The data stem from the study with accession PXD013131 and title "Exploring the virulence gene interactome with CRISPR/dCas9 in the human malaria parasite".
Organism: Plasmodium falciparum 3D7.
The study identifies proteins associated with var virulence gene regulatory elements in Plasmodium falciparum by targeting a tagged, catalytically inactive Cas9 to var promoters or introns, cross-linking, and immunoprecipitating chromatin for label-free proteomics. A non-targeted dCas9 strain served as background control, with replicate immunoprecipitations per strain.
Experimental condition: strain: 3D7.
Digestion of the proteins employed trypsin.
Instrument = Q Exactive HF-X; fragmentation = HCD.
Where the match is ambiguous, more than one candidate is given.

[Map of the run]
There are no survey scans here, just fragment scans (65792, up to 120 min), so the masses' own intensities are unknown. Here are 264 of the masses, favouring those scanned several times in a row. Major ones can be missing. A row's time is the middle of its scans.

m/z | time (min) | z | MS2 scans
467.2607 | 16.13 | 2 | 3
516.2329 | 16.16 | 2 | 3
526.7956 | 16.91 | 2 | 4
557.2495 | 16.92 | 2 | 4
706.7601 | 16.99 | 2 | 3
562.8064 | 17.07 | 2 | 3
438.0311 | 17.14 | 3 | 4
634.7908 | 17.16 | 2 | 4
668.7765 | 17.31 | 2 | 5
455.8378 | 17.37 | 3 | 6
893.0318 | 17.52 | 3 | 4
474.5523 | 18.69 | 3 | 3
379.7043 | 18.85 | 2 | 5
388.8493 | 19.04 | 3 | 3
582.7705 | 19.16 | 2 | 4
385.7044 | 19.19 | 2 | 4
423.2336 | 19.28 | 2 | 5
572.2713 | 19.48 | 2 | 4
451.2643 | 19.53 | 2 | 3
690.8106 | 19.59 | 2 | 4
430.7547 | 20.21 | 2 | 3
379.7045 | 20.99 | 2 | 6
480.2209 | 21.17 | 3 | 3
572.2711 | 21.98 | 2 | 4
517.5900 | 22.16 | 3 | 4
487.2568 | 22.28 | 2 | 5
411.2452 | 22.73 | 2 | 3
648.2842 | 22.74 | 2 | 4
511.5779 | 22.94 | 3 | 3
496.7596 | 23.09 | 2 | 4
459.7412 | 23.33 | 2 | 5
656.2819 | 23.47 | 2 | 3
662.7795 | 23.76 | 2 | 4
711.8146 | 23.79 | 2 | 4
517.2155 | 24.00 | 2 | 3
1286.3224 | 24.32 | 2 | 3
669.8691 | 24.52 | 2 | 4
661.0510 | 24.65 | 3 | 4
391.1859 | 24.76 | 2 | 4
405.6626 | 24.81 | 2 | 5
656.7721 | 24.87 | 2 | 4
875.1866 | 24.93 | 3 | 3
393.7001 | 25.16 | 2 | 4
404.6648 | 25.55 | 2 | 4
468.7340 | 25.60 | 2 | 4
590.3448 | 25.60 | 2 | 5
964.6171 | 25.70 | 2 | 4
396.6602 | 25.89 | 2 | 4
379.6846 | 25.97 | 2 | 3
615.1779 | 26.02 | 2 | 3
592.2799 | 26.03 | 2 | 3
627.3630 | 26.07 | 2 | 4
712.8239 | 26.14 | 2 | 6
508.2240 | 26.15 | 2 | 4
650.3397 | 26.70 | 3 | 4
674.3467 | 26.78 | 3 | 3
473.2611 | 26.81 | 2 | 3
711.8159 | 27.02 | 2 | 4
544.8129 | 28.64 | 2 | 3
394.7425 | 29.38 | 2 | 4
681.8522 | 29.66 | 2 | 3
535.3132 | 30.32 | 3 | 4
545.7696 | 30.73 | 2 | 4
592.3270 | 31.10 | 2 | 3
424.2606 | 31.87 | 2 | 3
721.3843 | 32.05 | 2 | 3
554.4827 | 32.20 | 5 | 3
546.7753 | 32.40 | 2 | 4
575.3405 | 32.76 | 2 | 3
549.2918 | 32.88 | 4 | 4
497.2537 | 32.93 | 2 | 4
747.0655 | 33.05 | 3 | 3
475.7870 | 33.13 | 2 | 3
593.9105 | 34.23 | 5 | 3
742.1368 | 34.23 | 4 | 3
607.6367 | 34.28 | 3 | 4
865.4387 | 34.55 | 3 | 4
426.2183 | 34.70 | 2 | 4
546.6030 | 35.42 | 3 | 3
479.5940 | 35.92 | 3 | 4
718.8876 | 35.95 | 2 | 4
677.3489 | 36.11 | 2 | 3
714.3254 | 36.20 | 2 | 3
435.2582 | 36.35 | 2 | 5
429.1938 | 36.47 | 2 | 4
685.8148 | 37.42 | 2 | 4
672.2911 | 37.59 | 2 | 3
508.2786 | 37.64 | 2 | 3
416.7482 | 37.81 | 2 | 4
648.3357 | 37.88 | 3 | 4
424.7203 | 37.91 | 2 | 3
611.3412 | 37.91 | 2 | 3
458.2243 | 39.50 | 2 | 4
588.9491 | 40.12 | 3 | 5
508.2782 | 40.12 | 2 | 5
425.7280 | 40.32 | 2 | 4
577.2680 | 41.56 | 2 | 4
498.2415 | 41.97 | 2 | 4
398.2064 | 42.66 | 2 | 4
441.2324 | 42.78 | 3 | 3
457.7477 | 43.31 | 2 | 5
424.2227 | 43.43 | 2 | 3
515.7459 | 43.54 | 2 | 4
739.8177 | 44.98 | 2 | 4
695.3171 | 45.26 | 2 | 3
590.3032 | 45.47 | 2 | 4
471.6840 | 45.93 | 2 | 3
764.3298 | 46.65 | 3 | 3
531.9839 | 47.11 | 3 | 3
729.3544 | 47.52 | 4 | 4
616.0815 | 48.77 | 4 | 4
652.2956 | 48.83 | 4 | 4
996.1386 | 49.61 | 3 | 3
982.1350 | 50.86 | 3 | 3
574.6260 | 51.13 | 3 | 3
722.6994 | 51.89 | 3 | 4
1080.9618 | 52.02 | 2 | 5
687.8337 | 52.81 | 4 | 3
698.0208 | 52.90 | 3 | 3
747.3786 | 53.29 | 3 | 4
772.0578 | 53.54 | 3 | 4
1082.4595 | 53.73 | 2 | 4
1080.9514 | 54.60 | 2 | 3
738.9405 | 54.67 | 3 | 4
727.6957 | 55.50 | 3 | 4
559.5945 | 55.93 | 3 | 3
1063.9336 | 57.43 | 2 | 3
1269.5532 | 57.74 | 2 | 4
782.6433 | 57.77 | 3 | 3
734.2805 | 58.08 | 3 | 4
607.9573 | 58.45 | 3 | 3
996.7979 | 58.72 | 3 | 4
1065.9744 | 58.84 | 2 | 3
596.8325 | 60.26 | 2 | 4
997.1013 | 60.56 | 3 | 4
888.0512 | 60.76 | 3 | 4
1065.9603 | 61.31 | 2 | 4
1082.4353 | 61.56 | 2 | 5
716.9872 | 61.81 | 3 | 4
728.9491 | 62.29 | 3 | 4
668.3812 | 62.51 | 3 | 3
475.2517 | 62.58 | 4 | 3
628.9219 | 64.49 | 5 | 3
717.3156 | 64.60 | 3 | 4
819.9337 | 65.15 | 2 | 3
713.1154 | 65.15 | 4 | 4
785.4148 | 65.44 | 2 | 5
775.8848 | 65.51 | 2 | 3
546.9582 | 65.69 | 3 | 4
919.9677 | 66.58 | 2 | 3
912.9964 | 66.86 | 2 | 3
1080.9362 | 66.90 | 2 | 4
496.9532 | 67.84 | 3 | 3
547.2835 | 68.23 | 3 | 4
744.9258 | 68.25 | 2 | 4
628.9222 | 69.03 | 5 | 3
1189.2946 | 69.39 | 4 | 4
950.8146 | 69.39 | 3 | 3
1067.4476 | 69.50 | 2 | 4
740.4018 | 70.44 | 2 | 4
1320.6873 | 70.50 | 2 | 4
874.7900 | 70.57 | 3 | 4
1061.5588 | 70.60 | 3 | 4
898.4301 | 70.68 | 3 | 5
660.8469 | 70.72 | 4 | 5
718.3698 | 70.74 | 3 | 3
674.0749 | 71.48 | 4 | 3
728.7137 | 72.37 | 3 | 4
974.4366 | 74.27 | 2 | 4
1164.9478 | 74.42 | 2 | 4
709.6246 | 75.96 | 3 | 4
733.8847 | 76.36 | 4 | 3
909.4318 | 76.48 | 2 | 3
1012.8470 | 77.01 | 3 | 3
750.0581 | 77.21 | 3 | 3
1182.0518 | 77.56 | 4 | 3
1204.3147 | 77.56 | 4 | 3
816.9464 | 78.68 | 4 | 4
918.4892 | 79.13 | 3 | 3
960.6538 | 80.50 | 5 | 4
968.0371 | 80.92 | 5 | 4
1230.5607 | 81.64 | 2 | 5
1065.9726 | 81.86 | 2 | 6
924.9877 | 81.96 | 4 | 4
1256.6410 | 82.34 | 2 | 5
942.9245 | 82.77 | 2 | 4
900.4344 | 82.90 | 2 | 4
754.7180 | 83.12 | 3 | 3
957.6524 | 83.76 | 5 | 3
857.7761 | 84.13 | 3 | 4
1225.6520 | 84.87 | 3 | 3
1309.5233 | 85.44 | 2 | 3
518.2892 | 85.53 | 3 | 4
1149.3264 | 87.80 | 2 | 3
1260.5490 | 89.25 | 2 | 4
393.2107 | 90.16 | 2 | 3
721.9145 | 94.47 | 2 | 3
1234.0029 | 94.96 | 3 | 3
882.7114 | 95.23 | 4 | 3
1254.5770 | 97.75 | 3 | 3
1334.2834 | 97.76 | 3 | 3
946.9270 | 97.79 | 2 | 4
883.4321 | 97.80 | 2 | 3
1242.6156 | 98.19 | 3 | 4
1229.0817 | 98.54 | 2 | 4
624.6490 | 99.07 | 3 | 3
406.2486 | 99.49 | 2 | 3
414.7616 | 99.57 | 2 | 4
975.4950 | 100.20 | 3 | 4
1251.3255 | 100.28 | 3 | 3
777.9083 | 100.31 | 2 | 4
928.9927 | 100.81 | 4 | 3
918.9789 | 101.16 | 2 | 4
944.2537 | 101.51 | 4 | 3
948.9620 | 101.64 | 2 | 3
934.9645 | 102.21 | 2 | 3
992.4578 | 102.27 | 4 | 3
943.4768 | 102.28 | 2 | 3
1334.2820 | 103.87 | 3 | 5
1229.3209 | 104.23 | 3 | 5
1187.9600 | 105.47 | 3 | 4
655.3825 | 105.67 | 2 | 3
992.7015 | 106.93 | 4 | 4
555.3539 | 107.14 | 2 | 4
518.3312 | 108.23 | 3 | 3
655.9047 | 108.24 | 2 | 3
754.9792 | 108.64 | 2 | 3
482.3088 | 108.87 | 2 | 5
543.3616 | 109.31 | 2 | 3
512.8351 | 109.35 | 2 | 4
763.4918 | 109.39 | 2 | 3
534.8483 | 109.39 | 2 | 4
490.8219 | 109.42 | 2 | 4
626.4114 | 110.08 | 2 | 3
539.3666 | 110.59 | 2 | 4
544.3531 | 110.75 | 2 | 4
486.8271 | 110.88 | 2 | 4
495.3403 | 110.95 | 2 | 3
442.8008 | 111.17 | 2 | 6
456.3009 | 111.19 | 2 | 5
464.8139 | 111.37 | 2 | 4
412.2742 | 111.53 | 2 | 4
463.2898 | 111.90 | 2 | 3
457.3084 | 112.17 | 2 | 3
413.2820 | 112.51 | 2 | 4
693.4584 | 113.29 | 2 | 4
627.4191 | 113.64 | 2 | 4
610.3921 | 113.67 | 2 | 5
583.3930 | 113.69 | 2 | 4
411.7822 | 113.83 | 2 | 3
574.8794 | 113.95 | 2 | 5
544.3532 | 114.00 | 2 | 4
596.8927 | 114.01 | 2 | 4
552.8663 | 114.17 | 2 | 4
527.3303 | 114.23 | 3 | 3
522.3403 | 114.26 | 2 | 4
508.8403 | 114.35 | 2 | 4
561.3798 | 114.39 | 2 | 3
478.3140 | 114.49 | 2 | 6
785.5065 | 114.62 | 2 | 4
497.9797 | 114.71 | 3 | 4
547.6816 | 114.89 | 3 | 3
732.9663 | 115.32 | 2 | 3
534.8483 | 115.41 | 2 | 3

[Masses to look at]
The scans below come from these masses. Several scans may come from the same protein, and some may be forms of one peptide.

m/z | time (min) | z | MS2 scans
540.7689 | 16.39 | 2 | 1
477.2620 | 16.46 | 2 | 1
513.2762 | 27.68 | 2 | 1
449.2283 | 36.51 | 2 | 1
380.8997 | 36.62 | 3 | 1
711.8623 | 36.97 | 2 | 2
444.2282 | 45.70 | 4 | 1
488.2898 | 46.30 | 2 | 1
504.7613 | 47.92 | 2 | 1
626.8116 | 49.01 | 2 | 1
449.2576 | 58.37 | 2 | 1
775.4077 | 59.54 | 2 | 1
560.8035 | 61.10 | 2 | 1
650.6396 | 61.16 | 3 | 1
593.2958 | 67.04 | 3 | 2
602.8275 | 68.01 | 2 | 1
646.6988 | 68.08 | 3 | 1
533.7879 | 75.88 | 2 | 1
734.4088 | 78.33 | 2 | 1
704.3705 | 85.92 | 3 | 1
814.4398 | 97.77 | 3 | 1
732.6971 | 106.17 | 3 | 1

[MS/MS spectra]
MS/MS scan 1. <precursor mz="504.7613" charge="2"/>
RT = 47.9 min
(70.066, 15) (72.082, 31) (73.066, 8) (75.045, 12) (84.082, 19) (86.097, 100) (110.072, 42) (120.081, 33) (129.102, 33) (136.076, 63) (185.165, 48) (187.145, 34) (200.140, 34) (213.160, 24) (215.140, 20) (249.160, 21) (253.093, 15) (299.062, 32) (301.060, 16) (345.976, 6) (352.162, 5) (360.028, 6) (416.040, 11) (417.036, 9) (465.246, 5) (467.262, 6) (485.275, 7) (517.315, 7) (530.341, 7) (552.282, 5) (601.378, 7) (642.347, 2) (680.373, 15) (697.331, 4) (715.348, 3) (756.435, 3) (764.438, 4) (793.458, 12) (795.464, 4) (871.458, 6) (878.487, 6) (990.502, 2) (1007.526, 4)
Fragment annotation:
* 72.082 = imm V
* 84.082 = imm K-NH3
* 86.097 = imm L/I
* 110.072 = imm H
* 120.081 = imm F
* 129.102 = y1-H2O
* 136.076 = imm Y
* 185.165 = VL-CO internal
* 213.160 = VL internal
* 253.093 = b2
* 352.162 = b3
* 465.246 = b4
* 552.282 = b5
* 697.331 = b6-H2O
* 715.348 = b6
* 756.435 = y6
* 871.458 = y7
Putative IDs:
1. HDVLSYFK (confidence 0.99)
Protein: E1 ubiquitin-activating enzyme (PF3D7_1225800, Q8I5F9)

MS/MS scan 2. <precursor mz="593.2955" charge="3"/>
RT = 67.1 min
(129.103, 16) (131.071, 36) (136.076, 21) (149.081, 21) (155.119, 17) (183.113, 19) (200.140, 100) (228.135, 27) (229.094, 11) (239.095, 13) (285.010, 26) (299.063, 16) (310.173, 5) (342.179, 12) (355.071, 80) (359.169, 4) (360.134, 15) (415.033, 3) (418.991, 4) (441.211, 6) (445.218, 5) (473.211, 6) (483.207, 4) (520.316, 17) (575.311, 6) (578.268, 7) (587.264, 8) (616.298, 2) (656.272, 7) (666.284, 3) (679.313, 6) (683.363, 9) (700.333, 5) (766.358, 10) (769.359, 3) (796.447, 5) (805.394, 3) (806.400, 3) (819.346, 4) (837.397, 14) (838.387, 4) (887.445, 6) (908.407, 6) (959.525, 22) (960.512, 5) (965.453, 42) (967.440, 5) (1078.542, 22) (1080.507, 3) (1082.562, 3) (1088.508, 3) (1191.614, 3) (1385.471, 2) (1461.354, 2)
Fragment annotation:
* 129.103 = y1-H2O
* 136.076 = imm Y
* 200.140 = a2
* 228.135 = b2
* 310.173 = y2
* 359.169 = b3
* 360.134 = MNN internal
* 441.211 = y3
* 445.218 = a4
* 473.211 = b4
* 578.268 = y4
* 587.264 = b5
* 679.313 = y5
* 700.333 = b6
* 766.358 = y6
* 837.397 = y7
* 908.407 = y8
* 965.453 = y9
* 1078.542 = y10
* 1191.614 = y11
Putative IDs:
1. NLMNNLLGAASTHMYK (confidence 0.99)
Protein: Eukaryotic translation initiation factor 3 subunit L (PF3D7_0612100, C6KSW5)

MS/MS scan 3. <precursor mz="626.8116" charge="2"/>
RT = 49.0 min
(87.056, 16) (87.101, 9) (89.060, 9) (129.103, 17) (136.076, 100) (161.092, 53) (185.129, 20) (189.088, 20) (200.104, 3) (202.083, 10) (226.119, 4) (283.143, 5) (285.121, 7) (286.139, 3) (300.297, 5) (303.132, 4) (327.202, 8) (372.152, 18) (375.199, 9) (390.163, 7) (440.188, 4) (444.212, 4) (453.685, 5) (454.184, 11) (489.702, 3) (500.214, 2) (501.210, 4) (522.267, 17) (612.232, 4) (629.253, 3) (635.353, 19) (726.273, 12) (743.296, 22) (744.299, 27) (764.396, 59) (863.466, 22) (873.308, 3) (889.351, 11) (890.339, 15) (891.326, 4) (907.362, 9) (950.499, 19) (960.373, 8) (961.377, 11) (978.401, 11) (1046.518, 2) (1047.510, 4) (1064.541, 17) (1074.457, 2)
Fragment annotation:
* 87.056 = imm N
* 161.092 = a2
* 189.088 = b2
* 202.083 = NS internal
* 285.121 = b3-H2O
* 303.132 = b3
* 372.152 = b4-H2O
* 375.199 = y3
* 390.163 = b4
* 522.267 = y4
* 635.353 = y5
* 764.396 = y6
* 863.466 = y7
* 950.499 = y8
* 1047.510 = y9-NH3
* 1064.541 = y9
Putative IDs:
1. STNSVELFAER (confidence 0.99)
Protein: 40S ribosomal protein S3 (PF3D7_1465900, Q8IKH8)

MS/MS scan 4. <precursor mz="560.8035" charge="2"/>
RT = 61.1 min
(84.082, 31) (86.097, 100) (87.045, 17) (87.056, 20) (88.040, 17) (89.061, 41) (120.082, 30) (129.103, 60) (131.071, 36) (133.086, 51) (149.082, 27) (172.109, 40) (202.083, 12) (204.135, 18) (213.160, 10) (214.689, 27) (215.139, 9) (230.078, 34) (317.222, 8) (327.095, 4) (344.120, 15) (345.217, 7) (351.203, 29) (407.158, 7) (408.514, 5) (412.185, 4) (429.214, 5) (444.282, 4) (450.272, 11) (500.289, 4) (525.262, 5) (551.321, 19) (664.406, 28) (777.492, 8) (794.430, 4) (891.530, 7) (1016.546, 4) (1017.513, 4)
Fragment annotation:
* 84.082 = imm K-NH3
* 86.097 = imm L/I
* 87.056 = a1
* 88.040 = imm D
* 120.082 = imm F
* 129.103 = y1-H2O
* 202.083 = a2
* 204.135 = y2
* 215.139 = IT internal
* 230.078 = b2
* 327.095 = b3-NH3
* 344.120 = b3
* 351.203 = y3
* 450.272 = y4
* 551.321 = y5
* 664.406 = y6
* 777.492 = y7
* 891.530 = y8
Putative IDs:
1. NDNIITVFGK (confidence 0.99)
Protein: E1 ubiquitin-activating enzyme (PF3D7_1225800, Q8I5F9)

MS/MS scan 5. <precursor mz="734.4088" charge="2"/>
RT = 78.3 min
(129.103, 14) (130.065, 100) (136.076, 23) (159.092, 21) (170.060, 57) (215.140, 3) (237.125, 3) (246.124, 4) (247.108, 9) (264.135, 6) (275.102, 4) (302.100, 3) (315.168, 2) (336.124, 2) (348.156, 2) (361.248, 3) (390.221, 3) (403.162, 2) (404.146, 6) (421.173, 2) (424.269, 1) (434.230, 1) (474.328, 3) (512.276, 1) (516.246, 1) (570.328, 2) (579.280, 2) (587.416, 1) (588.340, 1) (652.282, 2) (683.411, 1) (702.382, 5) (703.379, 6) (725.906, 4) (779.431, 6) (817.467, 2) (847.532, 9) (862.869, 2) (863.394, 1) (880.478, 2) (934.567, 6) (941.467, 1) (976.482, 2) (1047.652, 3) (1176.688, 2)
Fragment annotation:
* 129.103 = y1-H2O
* 136.076 = imm Y
* 264.135 = a2
* 275.102 = b2-NH3
* 348.156 = SPY internal
* 361.248 = y3
* 403.162 = b3-H2O
* 404.146 = b3-NH3
* 421.173 = b3
* 424.269 = y7++
* 474.328 = y4
* 516.246 = b4-H2O
* 587.416 = y5
* 588.340 = PYILT internal
* 725.906 = precursor-NH3++
* 847.532 = y7
* 863.394 = b7-H2O
* 934.567 = y8
* 976.482 = b8-H2O
* 1047.652 = y9
* 1176.688 = y10
Putative IDs:
1. QYELSPYILTLK (confidence 0.99)
Protein: Plasmodium RESA N-terminal domain-containing protein (PF3D7_1477500, Q8IK60)

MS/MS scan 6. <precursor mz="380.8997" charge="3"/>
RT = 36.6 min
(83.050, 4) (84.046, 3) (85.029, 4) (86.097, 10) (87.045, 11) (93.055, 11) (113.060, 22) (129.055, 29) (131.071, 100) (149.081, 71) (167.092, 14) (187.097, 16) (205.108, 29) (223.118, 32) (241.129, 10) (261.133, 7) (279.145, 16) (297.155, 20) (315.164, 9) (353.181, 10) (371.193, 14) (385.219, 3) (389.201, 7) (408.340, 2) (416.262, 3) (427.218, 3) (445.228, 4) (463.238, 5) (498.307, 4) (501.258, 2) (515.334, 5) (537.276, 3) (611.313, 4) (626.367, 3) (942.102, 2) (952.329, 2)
Fragment annotation:
* 84.046 = imm Q-NH3
* 86.097 = imm L/I
* 385.219 = b3
* 416.262 = y3
* 498.307 = b4
* 515.334 = y4
* 626.367 = b5
Putative IDs:
1. IRDLQVQLR (confidence 0.90)
Protein: Ring-exported protein 1 (PF3D7_0935900, Q8I2G1)

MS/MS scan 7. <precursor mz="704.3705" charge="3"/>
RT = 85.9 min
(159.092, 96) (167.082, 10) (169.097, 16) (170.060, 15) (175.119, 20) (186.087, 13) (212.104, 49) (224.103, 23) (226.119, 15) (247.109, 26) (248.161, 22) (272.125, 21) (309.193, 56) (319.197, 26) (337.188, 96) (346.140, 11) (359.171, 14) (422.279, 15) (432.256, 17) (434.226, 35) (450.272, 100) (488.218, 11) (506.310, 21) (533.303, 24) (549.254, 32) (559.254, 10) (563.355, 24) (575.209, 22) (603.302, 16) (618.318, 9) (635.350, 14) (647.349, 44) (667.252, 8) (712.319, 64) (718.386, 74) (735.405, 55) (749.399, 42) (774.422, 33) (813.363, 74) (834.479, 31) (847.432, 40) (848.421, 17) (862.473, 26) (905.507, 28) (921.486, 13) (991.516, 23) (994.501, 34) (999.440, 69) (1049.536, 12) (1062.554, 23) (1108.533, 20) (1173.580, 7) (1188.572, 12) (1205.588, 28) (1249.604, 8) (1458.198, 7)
Fragment annotation:
* 175.119 = y1
* 506.310 = y4
* 618.318 = b5
* 635.350 = y5
* 749.399 = y6
* 774.422 = b7
* 862.473 = y7
* 921.486 = b8
* 991.516 = y8
* 1049.536 = b9
* 1062.554 = y9
* 1173.580 = y10-NH3
* 1249.604 = b11
Putative IDs:
1. KFINDGVFQAELNEFLAR (confidence 0.99)
Protein: 40S ribosomal protein S3 (PF3D7_1465900, Q8IKH8)

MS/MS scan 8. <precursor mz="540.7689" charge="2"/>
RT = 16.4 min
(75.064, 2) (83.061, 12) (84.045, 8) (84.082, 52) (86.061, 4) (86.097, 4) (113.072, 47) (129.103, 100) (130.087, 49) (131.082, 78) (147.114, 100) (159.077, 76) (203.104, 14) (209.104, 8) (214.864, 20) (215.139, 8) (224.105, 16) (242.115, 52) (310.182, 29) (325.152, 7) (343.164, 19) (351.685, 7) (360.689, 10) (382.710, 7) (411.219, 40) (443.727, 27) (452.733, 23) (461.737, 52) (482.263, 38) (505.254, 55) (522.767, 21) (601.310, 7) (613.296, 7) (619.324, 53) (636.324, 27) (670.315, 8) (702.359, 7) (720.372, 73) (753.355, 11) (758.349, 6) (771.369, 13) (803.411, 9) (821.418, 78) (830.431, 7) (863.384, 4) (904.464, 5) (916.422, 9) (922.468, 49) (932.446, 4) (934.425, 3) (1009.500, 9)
Fragment annotation:
* 84.082 = imm K-NH3
* 129.103 = y1-H2O
* 130.087 = y1-NH3
* 131.082 = a2
* 147.114 = y1
* 159.077 = b2
* 203.104 = TT internal
* 209.104 = HA internal
* 242.115 = b3-H2O
* 343.164 = b4-H2O
* 351.685 = y6-H2O++
* 360.689 = y6++
* 452.733 = y8-H2O++
* 461.737 = y8++
* 482.263 = y4
* 505.254 = y9++
* 601.310 = y5-H2O
* 619.324 = y5
* 670.315 = b7
* 702.359 = y6-H2O
* 720.372 = y6
* 753.355 = b8-H2O
* 771.369 = b8
* 803.411 = y7-H2O
* 821.418 = y7
* 904.464 = y8-H2O
* 916.422 = b9-H2O
* 922.468 = y8
* 934.425 = b9
* 1009.500 = y9
Putative IDs:
1. ASTTTHATYK (confidence 0.99)
Protein: Rhoptry-associated protein 2 (PF3D7_0501600, Q8I484)

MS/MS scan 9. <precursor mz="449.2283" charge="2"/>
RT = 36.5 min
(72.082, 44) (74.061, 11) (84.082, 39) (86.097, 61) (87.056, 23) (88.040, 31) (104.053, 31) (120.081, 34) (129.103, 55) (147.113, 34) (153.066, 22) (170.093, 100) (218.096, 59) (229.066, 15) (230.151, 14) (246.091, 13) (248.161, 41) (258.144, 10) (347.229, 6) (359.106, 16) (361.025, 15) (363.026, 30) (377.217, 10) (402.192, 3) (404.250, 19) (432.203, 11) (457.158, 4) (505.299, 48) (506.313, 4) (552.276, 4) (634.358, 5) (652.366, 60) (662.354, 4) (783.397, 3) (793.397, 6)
Fragment annotation:
* 72.082 = imm V
* 74.061 = imm T
* 84.082 = imm K-NH3
* 87.056 = a1
* 104.053 = imm M
* 120.081 = imm F
* 129.103 = y1-H2O
* 147.113 = y1
* 218.096 = a2
* 229.066 = b2-NH3
* 230.151 = y2-H2O
* 246.091 = b2
* 248.161 = y2
* 258.144 = TGV internal
* 347.229 = y3
* 404.250 = y4
* 505.299 = y5
* 634.358 = y6-H2O
* 652.366 = y6
Putative IDs:
1. NMFTGVTK (confidence 0.99)
Protein: 60S ribosomal protein L6, putative (PF3D7_1323100, Q8IE85)

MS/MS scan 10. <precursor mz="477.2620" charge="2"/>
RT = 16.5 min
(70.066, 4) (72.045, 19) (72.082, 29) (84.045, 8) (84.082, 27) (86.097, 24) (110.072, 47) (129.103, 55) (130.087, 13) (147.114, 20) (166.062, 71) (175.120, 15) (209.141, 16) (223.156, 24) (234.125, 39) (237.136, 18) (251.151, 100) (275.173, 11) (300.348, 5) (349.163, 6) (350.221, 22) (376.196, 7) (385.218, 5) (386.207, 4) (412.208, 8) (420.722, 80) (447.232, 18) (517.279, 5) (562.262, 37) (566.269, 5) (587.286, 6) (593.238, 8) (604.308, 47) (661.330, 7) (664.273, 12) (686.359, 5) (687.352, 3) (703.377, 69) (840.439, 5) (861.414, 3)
Fragment annotation:
* 72.082 = imm V
* 84.045 = imm Q-NH3
* 84.082 = imm K-NH3
* 86.097 = imm L/I
* 110.072 = imm H
* 129.103 = y1-H2O
* 130.087 = y1-NH3
* 147.114 = y1
* 209.141 = HV-CO internal
* 223.156 = a2
* 237.136 = HV internal
* 251.151 = b2
* 275.173 = y2
* 350.221 = b3
* 386.207 = y3-NH3
* 412.208 = y7-NH3++
* 420.722 = y7++
* 517.279 = y4
* 587.286 = y5-NH3
* 604.308 = y5
* 703.377 = y6
* 840.439 = y7
Putative IDs:
1. IHVSNQQK (confidence 0.99)
Protein: Eukaryotic translation initiation factor 3 subunit L (PF3D7_0612100, C6KSW5)

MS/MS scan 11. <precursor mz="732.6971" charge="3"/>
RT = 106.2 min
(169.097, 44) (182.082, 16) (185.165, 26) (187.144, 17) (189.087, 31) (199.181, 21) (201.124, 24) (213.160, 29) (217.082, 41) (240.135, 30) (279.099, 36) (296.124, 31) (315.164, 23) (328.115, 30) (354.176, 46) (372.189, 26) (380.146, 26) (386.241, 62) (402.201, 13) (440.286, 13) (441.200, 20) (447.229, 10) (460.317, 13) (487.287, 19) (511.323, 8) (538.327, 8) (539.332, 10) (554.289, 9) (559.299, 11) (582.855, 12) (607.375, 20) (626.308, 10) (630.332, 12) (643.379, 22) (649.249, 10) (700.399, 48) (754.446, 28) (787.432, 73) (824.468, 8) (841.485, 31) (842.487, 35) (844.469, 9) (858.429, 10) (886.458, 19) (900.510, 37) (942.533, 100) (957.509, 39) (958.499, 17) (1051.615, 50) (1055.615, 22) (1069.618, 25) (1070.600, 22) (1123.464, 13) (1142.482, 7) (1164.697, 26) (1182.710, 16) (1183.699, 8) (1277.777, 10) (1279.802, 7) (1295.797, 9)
Fragment annotation:
* 187.144 = y3++
* 189.087 = a2
* 217.082 = b2
* 328.115 = PDD internal
* 380.146 = b3
* 441.200 = PDDL internal
* 460.317 = y4
* 607.375 = y5
* 754.446 = y6
* 824.468 = y7-NH3
* 841.485 = y7
* 942.533 = y8
* 1055.615 = y9
* 1123.464 = b10-H2O
Putative IDs:
1. SEYYGTPDDLITSFFSIIK (confidence 0.99)
Protein: Rhoptry-associated protein 2 (PF3D7_0501600, Q8I484)

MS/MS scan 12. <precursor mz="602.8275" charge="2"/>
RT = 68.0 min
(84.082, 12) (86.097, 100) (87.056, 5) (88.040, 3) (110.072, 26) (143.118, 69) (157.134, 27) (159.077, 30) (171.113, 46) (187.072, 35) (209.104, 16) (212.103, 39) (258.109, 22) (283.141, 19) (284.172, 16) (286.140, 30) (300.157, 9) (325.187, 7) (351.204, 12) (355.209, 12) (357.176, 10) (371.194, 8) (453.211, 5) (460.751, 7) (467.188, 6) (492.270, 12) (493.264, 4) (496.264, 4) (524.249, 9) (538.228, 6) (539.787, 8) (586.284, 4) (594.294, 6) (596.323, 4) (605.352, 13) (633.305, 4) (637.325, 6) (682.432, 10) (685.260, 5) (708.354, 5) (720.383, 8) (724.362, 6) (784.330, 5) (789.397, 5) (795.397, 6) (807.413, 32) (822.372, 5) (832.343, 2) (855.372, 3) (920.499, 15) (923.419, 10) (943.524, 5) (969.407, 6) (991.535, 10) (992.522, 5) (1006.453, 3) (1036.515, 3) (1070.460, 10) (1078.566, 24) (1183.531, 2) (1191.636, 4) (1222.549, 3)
Fragment annotation: no ion series assigned
Putative IDs: unassigned

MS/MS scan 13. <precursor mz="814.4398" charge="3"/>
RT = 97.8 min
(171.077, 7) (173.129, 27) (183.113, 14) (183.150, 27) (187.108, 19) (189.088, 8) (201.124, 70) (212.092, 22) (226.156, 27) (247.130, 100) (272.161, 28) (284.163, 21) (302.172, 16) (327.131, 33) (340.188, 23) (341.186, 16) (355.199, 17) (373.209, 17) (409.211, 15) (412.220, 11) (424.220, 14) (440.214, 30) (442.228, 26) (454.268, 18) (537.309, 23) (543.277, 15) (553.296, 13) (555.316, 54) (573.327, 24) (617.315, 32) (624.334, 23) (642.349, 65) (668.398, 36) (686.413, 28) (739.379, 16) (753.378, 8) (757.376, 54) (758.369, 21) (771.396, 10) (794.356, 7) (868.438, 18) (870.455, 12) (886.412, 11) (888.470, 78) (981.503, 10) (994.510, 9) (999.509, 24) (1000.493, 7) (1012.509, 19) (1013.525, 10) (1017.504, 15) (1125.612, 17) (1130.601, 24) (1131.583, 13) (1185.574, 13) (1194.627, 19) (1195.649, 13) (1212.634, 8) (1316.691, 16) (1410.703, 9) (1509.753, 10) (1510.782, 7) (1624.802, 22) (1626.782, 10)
Fragment annotation:
* 247.130 = y2
* 272.161 = b3
* 284.163 = LTS-H2O internal
* 302.172 = LTS internal
* 327.131 = PDN internal
* 340.188 = LEP internal
* 355.199 = b4-H2O
* 373.209 = b4
* 440.214 = LPDN internal
* 442.228 = b5-H2O
* 543.277 = PKTDT internal
* 555.316 = b6-H2O
* 573.327 = b6
* 642.349 = PKTDTV internal
* 668.398 = b7-H2O
* 686.413 = b7
* 870.455 = y8-H2O
* 888.470 = y8
* 994.510 = b10-H2O
* 999.509 = y9-H2O
* 1000.493 = y9-NH3
* 1017.504 = y9
* 1125.612 = b11
* 1130.601 = y10
* 1194.627 = b12-H2O
* 1212.634 = b12
* 1316.691 = y12
Putative IDs:
1. TGLTSILPDNISVLEPKTDTVDL (confidence 0.90)
Protein: 40S ribosomal protein S3 (PF3D7_1465900, Q8IKH8)

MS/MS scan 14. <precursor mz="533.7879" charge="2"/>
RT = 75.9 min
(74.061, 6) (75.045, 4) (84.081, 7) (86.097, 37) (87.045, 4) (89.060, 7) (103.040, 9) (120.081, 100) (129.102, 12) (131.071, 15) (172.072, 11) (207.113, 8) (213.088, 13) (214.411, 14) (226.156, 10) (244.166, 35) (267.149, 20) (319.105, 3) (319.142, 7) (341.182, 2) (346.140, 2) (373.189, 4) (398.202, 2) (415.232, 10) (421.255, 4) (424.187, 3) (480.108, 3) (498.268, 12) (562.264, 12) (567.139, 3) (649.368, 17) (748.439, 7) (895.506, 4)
Fragment annotation:
* 86.097 = imm L/I
* 120.081 = imm F
* 172.072 = b2
* 319.142 = b3
* 421.255 = y3
* 649.368 = y5
* 748.439 = y6
* 895.506 = y7
Putative IDs:
1. GNFVDLFVR (confidence 0.98)
Protein: N-acetyltransferase, GNAT family, putative (PF3D7_0109500, Q8I249)

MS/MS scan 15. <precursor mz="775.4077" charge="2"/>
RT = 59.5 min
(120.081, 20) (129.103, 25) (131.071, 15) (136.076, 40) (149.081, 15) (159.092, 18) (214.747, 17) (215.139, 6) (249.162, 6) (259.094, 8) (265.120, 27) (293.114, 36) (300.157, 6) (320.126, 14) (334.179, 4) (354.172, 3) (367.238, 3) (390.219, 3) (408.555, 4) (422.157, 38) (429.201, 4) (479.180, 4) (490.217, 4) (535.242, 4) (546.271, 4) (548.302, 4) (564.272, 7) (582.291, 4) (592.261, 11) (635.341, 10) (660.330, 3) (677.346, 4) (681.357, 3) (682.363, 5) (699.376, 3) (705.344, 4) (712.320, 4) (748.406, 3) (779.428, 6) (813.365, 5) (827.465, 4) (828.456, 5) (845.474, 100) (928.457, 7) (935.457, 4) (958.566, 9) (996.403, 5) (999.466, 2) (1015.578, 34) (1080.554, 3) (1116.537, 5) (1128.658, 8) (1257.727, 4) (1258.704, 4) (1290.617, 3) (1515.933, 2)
Fragment annotation:
* 129.103 = y1-H2O
* 136.076 = imm Y
* 259.094 = EE internal
* 265.120 = a2
* 293.114 = b2
* 300.157 = EIG internal
* 422.157 = b3
* 429.201 = EEIG internal
* 535.242 = b4
* 548.302 = y5
* 592.261 = b5
* 635.341 = y6
* 677.346 = a6
* 705.344 = b6
* 827.465 = y8-H2O
* 828.456 = y8-NH3
* 845.474 = y8
* 958.566 = y9
* 1015.578 = y10
* 1116.537 = b10
* 1128.658 = y11
* 1257.727 = y12
Putative IDs:
1. YEEIGIPISNSTVK (confidence 0.99)
Protein: Alpha/beta hydrolase (PF3D7_1306200, Q8IEQ3)

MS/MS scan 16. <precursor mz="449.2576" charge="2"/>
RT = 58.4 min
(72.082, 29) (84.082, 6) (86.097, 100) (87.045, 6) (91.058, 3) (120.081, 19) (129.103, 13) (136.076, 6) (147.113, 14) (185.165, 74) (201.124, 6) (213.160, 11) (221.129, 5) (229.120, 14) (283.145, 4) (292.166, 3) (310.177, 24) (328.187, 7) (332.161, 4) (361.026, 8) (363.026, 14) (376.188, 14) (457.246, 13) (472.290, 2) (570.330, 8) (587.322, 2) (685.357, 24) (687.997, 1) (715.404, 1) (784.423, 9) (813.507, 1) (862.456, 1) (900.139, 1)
Fragment annotation:
* 72.082 = imm V
* 84.082 = imm K-NH3
* 86.097 = imm L/I
* 120.081 = imm F
* 129.103 = y1-H2O
* 136.076 = imm Y
* 147.113 = y1
* 185.165 = a2
* 201.124 = DI-CO internal
* 213.160 = b2
* 229.120 = DI internal
* 292.166 = y2-H2O
* 310.177 = y2
* 328.187 = b3
* 376.188 = DIF internal
* 457.246 = y3
* 570.330 = y4
* 685.357 = y5
* 784.423 = y6
Putative IDs:
1. LVDIFYK (confidence 0.75)
2. IVDLFYK (confidence 0.20)
Leucine and isoleucine cannot be told apart here.
Protein: Eukaryotic translation initiation factor 3 subunit L (PF3D7_0612100, C6KSW5)

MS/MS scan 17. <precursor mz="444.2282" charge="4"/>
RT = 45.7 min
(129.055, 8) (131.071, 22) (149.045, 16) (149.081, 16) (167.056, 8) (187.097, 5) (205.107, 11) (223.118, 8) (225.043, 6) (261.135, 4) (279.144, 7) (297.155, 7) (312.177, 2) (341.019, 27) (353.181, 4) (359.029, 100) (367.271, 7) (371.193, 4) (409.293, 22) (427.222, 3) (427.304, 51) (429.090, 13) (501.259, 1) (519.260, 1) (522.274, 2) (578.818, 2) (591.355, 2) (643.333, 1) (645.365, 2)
Fragment annotation:
* 312.177 = y2
* 522.274 = y8++
* 578.818 = y9++
* 643.333 = y10++
Putative IDs:
1. STNSVELFAERVEHR (confidence 0.90)
Protein: 40S ribosomal protein S3 (PF3D7_1465900, Q8IKH8)

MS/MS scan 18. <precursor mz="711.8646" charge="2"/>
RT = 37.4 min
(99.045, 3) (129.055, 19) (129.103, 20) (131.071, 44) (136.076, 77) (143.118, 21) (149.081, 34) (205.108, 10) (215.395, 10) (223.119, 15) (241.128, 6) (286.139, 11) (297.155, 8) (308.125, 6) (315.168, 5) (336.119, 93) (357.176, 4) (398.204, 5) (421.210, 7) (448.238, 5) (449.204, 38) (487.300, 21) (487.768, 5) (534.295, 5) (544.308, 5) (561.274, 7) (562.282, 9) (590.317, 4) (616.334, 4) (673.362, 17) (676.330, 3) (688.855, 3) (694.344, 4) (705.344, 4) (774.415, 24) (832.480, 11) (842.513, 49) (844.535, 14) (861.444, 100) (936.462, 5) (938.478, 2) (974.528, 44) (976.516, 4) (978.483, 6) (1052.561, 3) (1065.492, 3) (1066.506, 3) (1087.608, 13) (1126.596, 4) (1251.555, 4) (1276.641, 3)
Fragment annotation:
* 136.076 = imm Y
* 308.125 = a3
* 336.119 = b3
* 421.210 = a4
* 449.204 = b4
* 487.300 = y4
* 487.768 = y9++
* 534.295 = a5
* 544.308 = y10++
* 562.282 = b5
* 673.362 = y6
* 774.415 = y7
* 861.444 = y8
* 974.528 = y9
* 1087.608 = y10
Putative IDs:
1. DGYLISTGEPSKR (confidence 0.99)
Protein: 40S ribosomal protein S3 (PF3D7_1465900, Q8IKH8)

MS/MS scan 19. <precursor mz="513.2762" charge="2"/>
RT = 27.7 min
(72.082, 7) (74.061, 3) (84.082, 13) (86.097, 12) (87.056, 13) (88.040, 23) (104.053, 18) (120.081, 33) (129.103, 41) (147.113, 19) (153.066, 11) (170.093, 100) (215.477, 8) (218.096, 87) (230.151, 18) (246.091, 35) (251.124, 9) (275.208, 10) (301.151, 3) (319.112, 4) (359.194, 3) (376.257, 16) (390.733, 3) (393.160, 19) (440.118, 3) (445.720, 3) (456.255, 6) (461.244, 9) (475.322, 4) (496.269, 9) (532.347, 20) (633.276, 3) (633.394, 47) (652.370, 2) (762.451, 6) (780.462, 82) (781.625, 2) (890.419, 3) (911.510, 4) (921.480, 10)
Relative to scan 9, this peptide measures about 128.10 Da heavier. Shared peaks include that scan's b2 and y1. Moved by the same mass: that scan's y2 to 376.257 (y3 here), y3 to 475.322 (y4 here), y4 to 532.347 (y5 here), y5 to 633.394 (y6 here), y6 to 780.462 (y7 here).
Fragment annotation:
* 72.082 = imm V
* 74.061 = imm T
* 84.082 = imm K-NH3
* 87.056 = a1
* 104.053 = imm M
* 120.081 = imm F
* 129.103 = y1-H2O
* 147.113 = y1
* 218.096 = a2
* 230.151 = TK internal
* 246.091 = b2
* 275.208 = y2
* 359.194 = TGVT internal
* 376.257 = y3
* 390.733 = y7++
* 393.160 = b3
* 456.255 = y8++
* 475.322 = y4
* 532.347 = y5
* 633.276 = b6-NH3
* 633.394 = y6
* 762.451 = y7-H2O
* 780.462 = y7
* 911.510 = y8
Putative IDs:
1. NMFTGVTKK (confidence 0.99)
Protein: 60S ribosomal protein L6, putative (PF3D7_1323100, Q8IE85)

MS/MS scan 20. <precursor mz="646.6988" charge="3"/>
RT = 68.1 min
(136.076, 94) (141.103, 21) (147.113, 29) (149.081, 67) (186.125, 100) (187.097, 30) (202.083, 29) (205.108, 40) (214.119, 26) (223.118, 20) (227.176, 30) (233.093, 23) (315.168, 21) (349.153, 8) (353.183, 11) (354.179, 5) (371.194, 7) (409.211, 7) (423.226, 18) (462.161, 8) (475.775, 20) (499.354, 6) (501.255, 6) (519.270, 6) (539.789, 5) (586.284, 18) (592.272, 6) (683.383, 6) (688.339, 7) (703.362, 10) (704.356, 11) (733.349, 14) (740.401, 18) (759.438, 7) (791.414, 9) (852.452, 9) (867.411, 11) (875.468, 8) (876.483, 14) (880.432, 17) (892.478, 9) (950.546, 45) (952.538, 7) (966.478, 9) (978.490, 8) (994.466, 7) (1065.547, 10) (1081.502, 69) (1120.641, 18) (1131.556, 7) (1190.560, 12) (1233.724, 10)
Fragment annotation:
* 136.076 = imm Y
* 147.113 = y1
* 315.168 = SNL internal
* 462.161 = b4-NH3
* 475.775 = y9++
* 519.270 = PLGHN internal
* 592.272 = b5
* 683.383 = y6
* 688.339 = b6-NH3
* 740.401 = y7
* 875.468 = b8
* 950.546 = y9
* 1120.641 = y11
* 1233.724 = y12
Putative IDs:
1. YNSNLILGLPLGHNATLK (confidence 0.90)
Protein: Actin-like protein, putative (PF3D7_1103600, Q8IIW6)

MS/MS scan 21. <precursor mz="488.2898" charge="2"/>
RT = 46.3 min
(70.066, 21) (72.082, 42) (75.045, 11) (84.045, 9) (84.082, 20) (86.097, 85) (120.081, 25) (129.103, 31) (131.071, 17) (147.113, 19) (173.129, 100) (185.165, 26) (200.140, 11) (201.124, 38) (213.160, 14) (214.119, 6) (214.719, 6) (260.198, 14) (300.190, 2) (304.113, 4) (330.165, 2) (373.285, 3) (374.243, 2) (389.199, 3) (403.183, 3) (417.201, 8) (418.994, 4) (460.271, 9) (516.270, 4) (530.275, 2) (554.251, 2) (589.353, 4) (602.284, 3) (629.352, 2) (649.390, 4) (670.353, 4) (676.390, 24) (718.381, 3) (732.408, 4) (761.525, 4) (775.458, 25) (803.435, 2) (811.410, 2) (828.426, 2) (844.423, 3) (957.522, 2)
Fragment annotation:
* 72.082 = imm V
* 84.045 = imm E-H2O
* 84.082 = imm K-NH3
* 86.097 = imm L/I
* 129.103 = y1-H2O
* 147.113 = y1
* 173.129 = a2
* 185.165 = LV-CO internal
* 201.124 = b2
* 213.160 = LV internal
* 260.198 = y2
* 300.190 = b3
* 304.113 = SSE internal
* 330.165 = SEI internal
* 373.285 = y3
* 403.183 = VSSE internal
* 417.201 = SSEI internal
* 589.353 = y5
* 676.390 = y6
* 775.458 = y7
Putative IDs:
1. SLVSSEIIK (confidence 0.99)
Protein: E1 ubiquitin-activating enzyme (PF3D7_1225800, Q8I5F9)

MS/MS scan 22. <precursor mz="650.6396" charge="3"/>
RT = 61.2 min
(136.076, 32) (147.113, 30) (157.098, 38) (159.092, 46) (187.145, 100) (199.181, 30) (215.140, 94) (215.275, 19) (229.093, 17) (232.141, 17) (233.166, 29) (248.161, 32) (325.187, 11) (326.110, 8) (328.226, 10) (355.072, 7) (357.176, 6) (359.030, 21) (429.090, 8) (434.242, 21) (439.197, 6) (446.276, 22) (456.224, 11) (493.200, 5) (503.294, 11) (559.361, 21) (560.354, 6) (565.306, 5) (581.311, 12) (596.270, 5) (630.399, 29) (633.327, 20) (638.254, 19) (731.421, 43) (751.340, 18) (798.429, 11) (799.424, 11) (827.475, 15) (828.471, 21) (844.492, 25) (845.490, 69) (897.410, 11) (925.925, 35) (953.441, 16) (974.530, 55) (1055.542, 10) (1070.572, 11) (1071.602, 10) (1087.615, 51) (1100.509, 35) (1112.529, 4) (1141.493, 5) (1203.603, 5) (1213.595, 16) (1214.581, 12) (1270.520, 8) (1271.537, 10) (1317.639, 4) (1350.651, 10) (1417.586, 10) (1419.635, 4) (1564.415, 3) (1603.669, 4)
Fragment annotation:
* 147.113 = y1
* 157.098 = b2
* 159.092 = imm W
* 248.161 = y2
* 357.176 = b4
* 434.242 = y3
* 581.311 = y4
* 897.410 = y14++
* 925.925 = y15++
* 953.441 = y7
* 1100.509 = y8
* 1213.595 = y9
* 1350.651 = y10
Putative IDs:
1. VGAENEHIFNEEFWTK (confidence 0.99)
Protein: E1 ubiquitin-activating enzyme (PF3D7_1225800, Q8I5F9)

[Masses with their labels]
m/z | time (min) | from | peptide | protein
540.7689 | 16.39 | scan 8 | ASTTTHATYK | Rhoptry-associated protein 2 (Q8I484)
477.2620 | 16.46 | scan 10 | IHVSNQQK | Eukaryotic translation initiation factor 3 subunit L (C6KSW5)
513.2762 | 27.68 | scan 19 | NMFTGVTKK | 60S ribosomal protein L6, putative (Q8IE85)
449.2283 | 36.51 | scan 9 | NMFTGVTK | 60S ribosomal protein L6, putative (Q8IE85)
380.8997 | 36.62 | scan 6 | IRDLQVQLR | Ring-exported protein 1 (Q8I2G1)
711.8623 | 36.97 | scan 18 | DGYLISTGEPSKR | 40S ribosomal protein S3 (Q8IKH8)
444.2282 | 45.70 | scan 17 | STNSVELFAERVEHR | 40S ribosomal protein S3 (Q8IKH8)
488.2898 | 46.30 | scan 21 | SLVSSEIIK | E1 ubiquitin-activating enzyme (Q8I5F9)
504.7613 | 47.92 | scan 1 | HDVLSYFK | E1 ubiquitin-activating enzyme (Q8I5F9)
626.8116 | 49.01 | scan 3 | STNSVELFAER | 40S ribosomal protein S3 (Q8IKH8)
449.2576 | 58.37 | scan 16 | LVDIFYK (I or L uncertain) | Eukaryotic translation initiation factor 3 subunit L (C6KSW5)
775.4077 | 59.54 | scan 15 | YEEIGIPISNSTVK | Alpha/beta hydrolase (Q8IEQ3)
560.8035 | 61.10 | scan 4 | NDNIITVFGK | E1 ubiquitin-activating enzyme (Q8I5F9)
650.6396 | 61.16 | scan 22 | VGAENEHIFNEEFWTK | E1 ubiquitin-activating enzyme (Q8I5F9)
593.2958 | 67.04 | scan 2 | NLMNNLLGAASTHMYK | Eukaryotic translation initiation factor 3 subunit L (C6KSW5)
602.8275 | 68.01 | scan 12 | unknown | -
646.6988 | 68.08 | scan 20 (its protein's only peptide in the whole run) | YNSNLILGLPLGHNATLK | Actin-like protein, putative (Q8IIW6) (rests on one peptide)
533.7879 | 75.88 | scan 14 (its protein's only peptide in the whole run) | GNFVDLFVR | N-acetyltransferase, GNAT family, putative (Q8I249) (rests on one peptide)
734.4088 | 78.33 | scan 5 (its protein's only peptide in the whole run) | QYELSPYILTLK | Plasmodium RESA N-terminal domain-containing protein (Q8IK60) (rests on one peptide)
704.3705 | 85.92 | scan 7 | KFINDGVFQAELNEFLAR | 40S ribosomal protein S3 (Q8IKH8)
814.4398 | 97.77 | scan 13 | TGLTSILPDNISVLEPKTDTVDL | 40S ribosomal protein S3 (Q8IKH8)
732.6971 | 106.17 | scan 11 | SEYYGTPDDLITSFFSIIK | Rhoptry-associated protein 2 (Q8I484)

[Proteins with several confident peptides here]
- Scans 1, 4, 21 and 22: 4 peptides of E1 ubiquitin-activating enzyme (PF3D7_1225800, Q8I5F9). These scans cover residues 486-495, 582-590, 605-620 and 991-998 of its 1140 residues.
- Scans 2, 10 and 16: 3 peptides of Eukaryotic translation initiation factor 3 subunit L (PF3D7_0612100, C6KSW5). These scans cover residues 67-73, 310-317 and 536-551 of its 656 residues.
- Scans 3, 7, 13, 17 and 18: 5 peptides of 40S ribosomal protein S3 (PF3D7_1465900, Q8IKH8). These scans cover residues 10-27, 81-95, 155-167 and 199-221 of its 221 residues.
- Scans 8 and 11: 2 peptides of Rhoptry-associated protein 2 (PF3D7_0501600, Q8I484). These scans cover residues 173-182 and 283-301 of its 398 residues.
- Scans 9 and 19: 2 peptides of 60S ribosomal protein L6, putative (PF3D7_1323100, Q8IE85). These scans cover residues 78-86 of its 190 residues.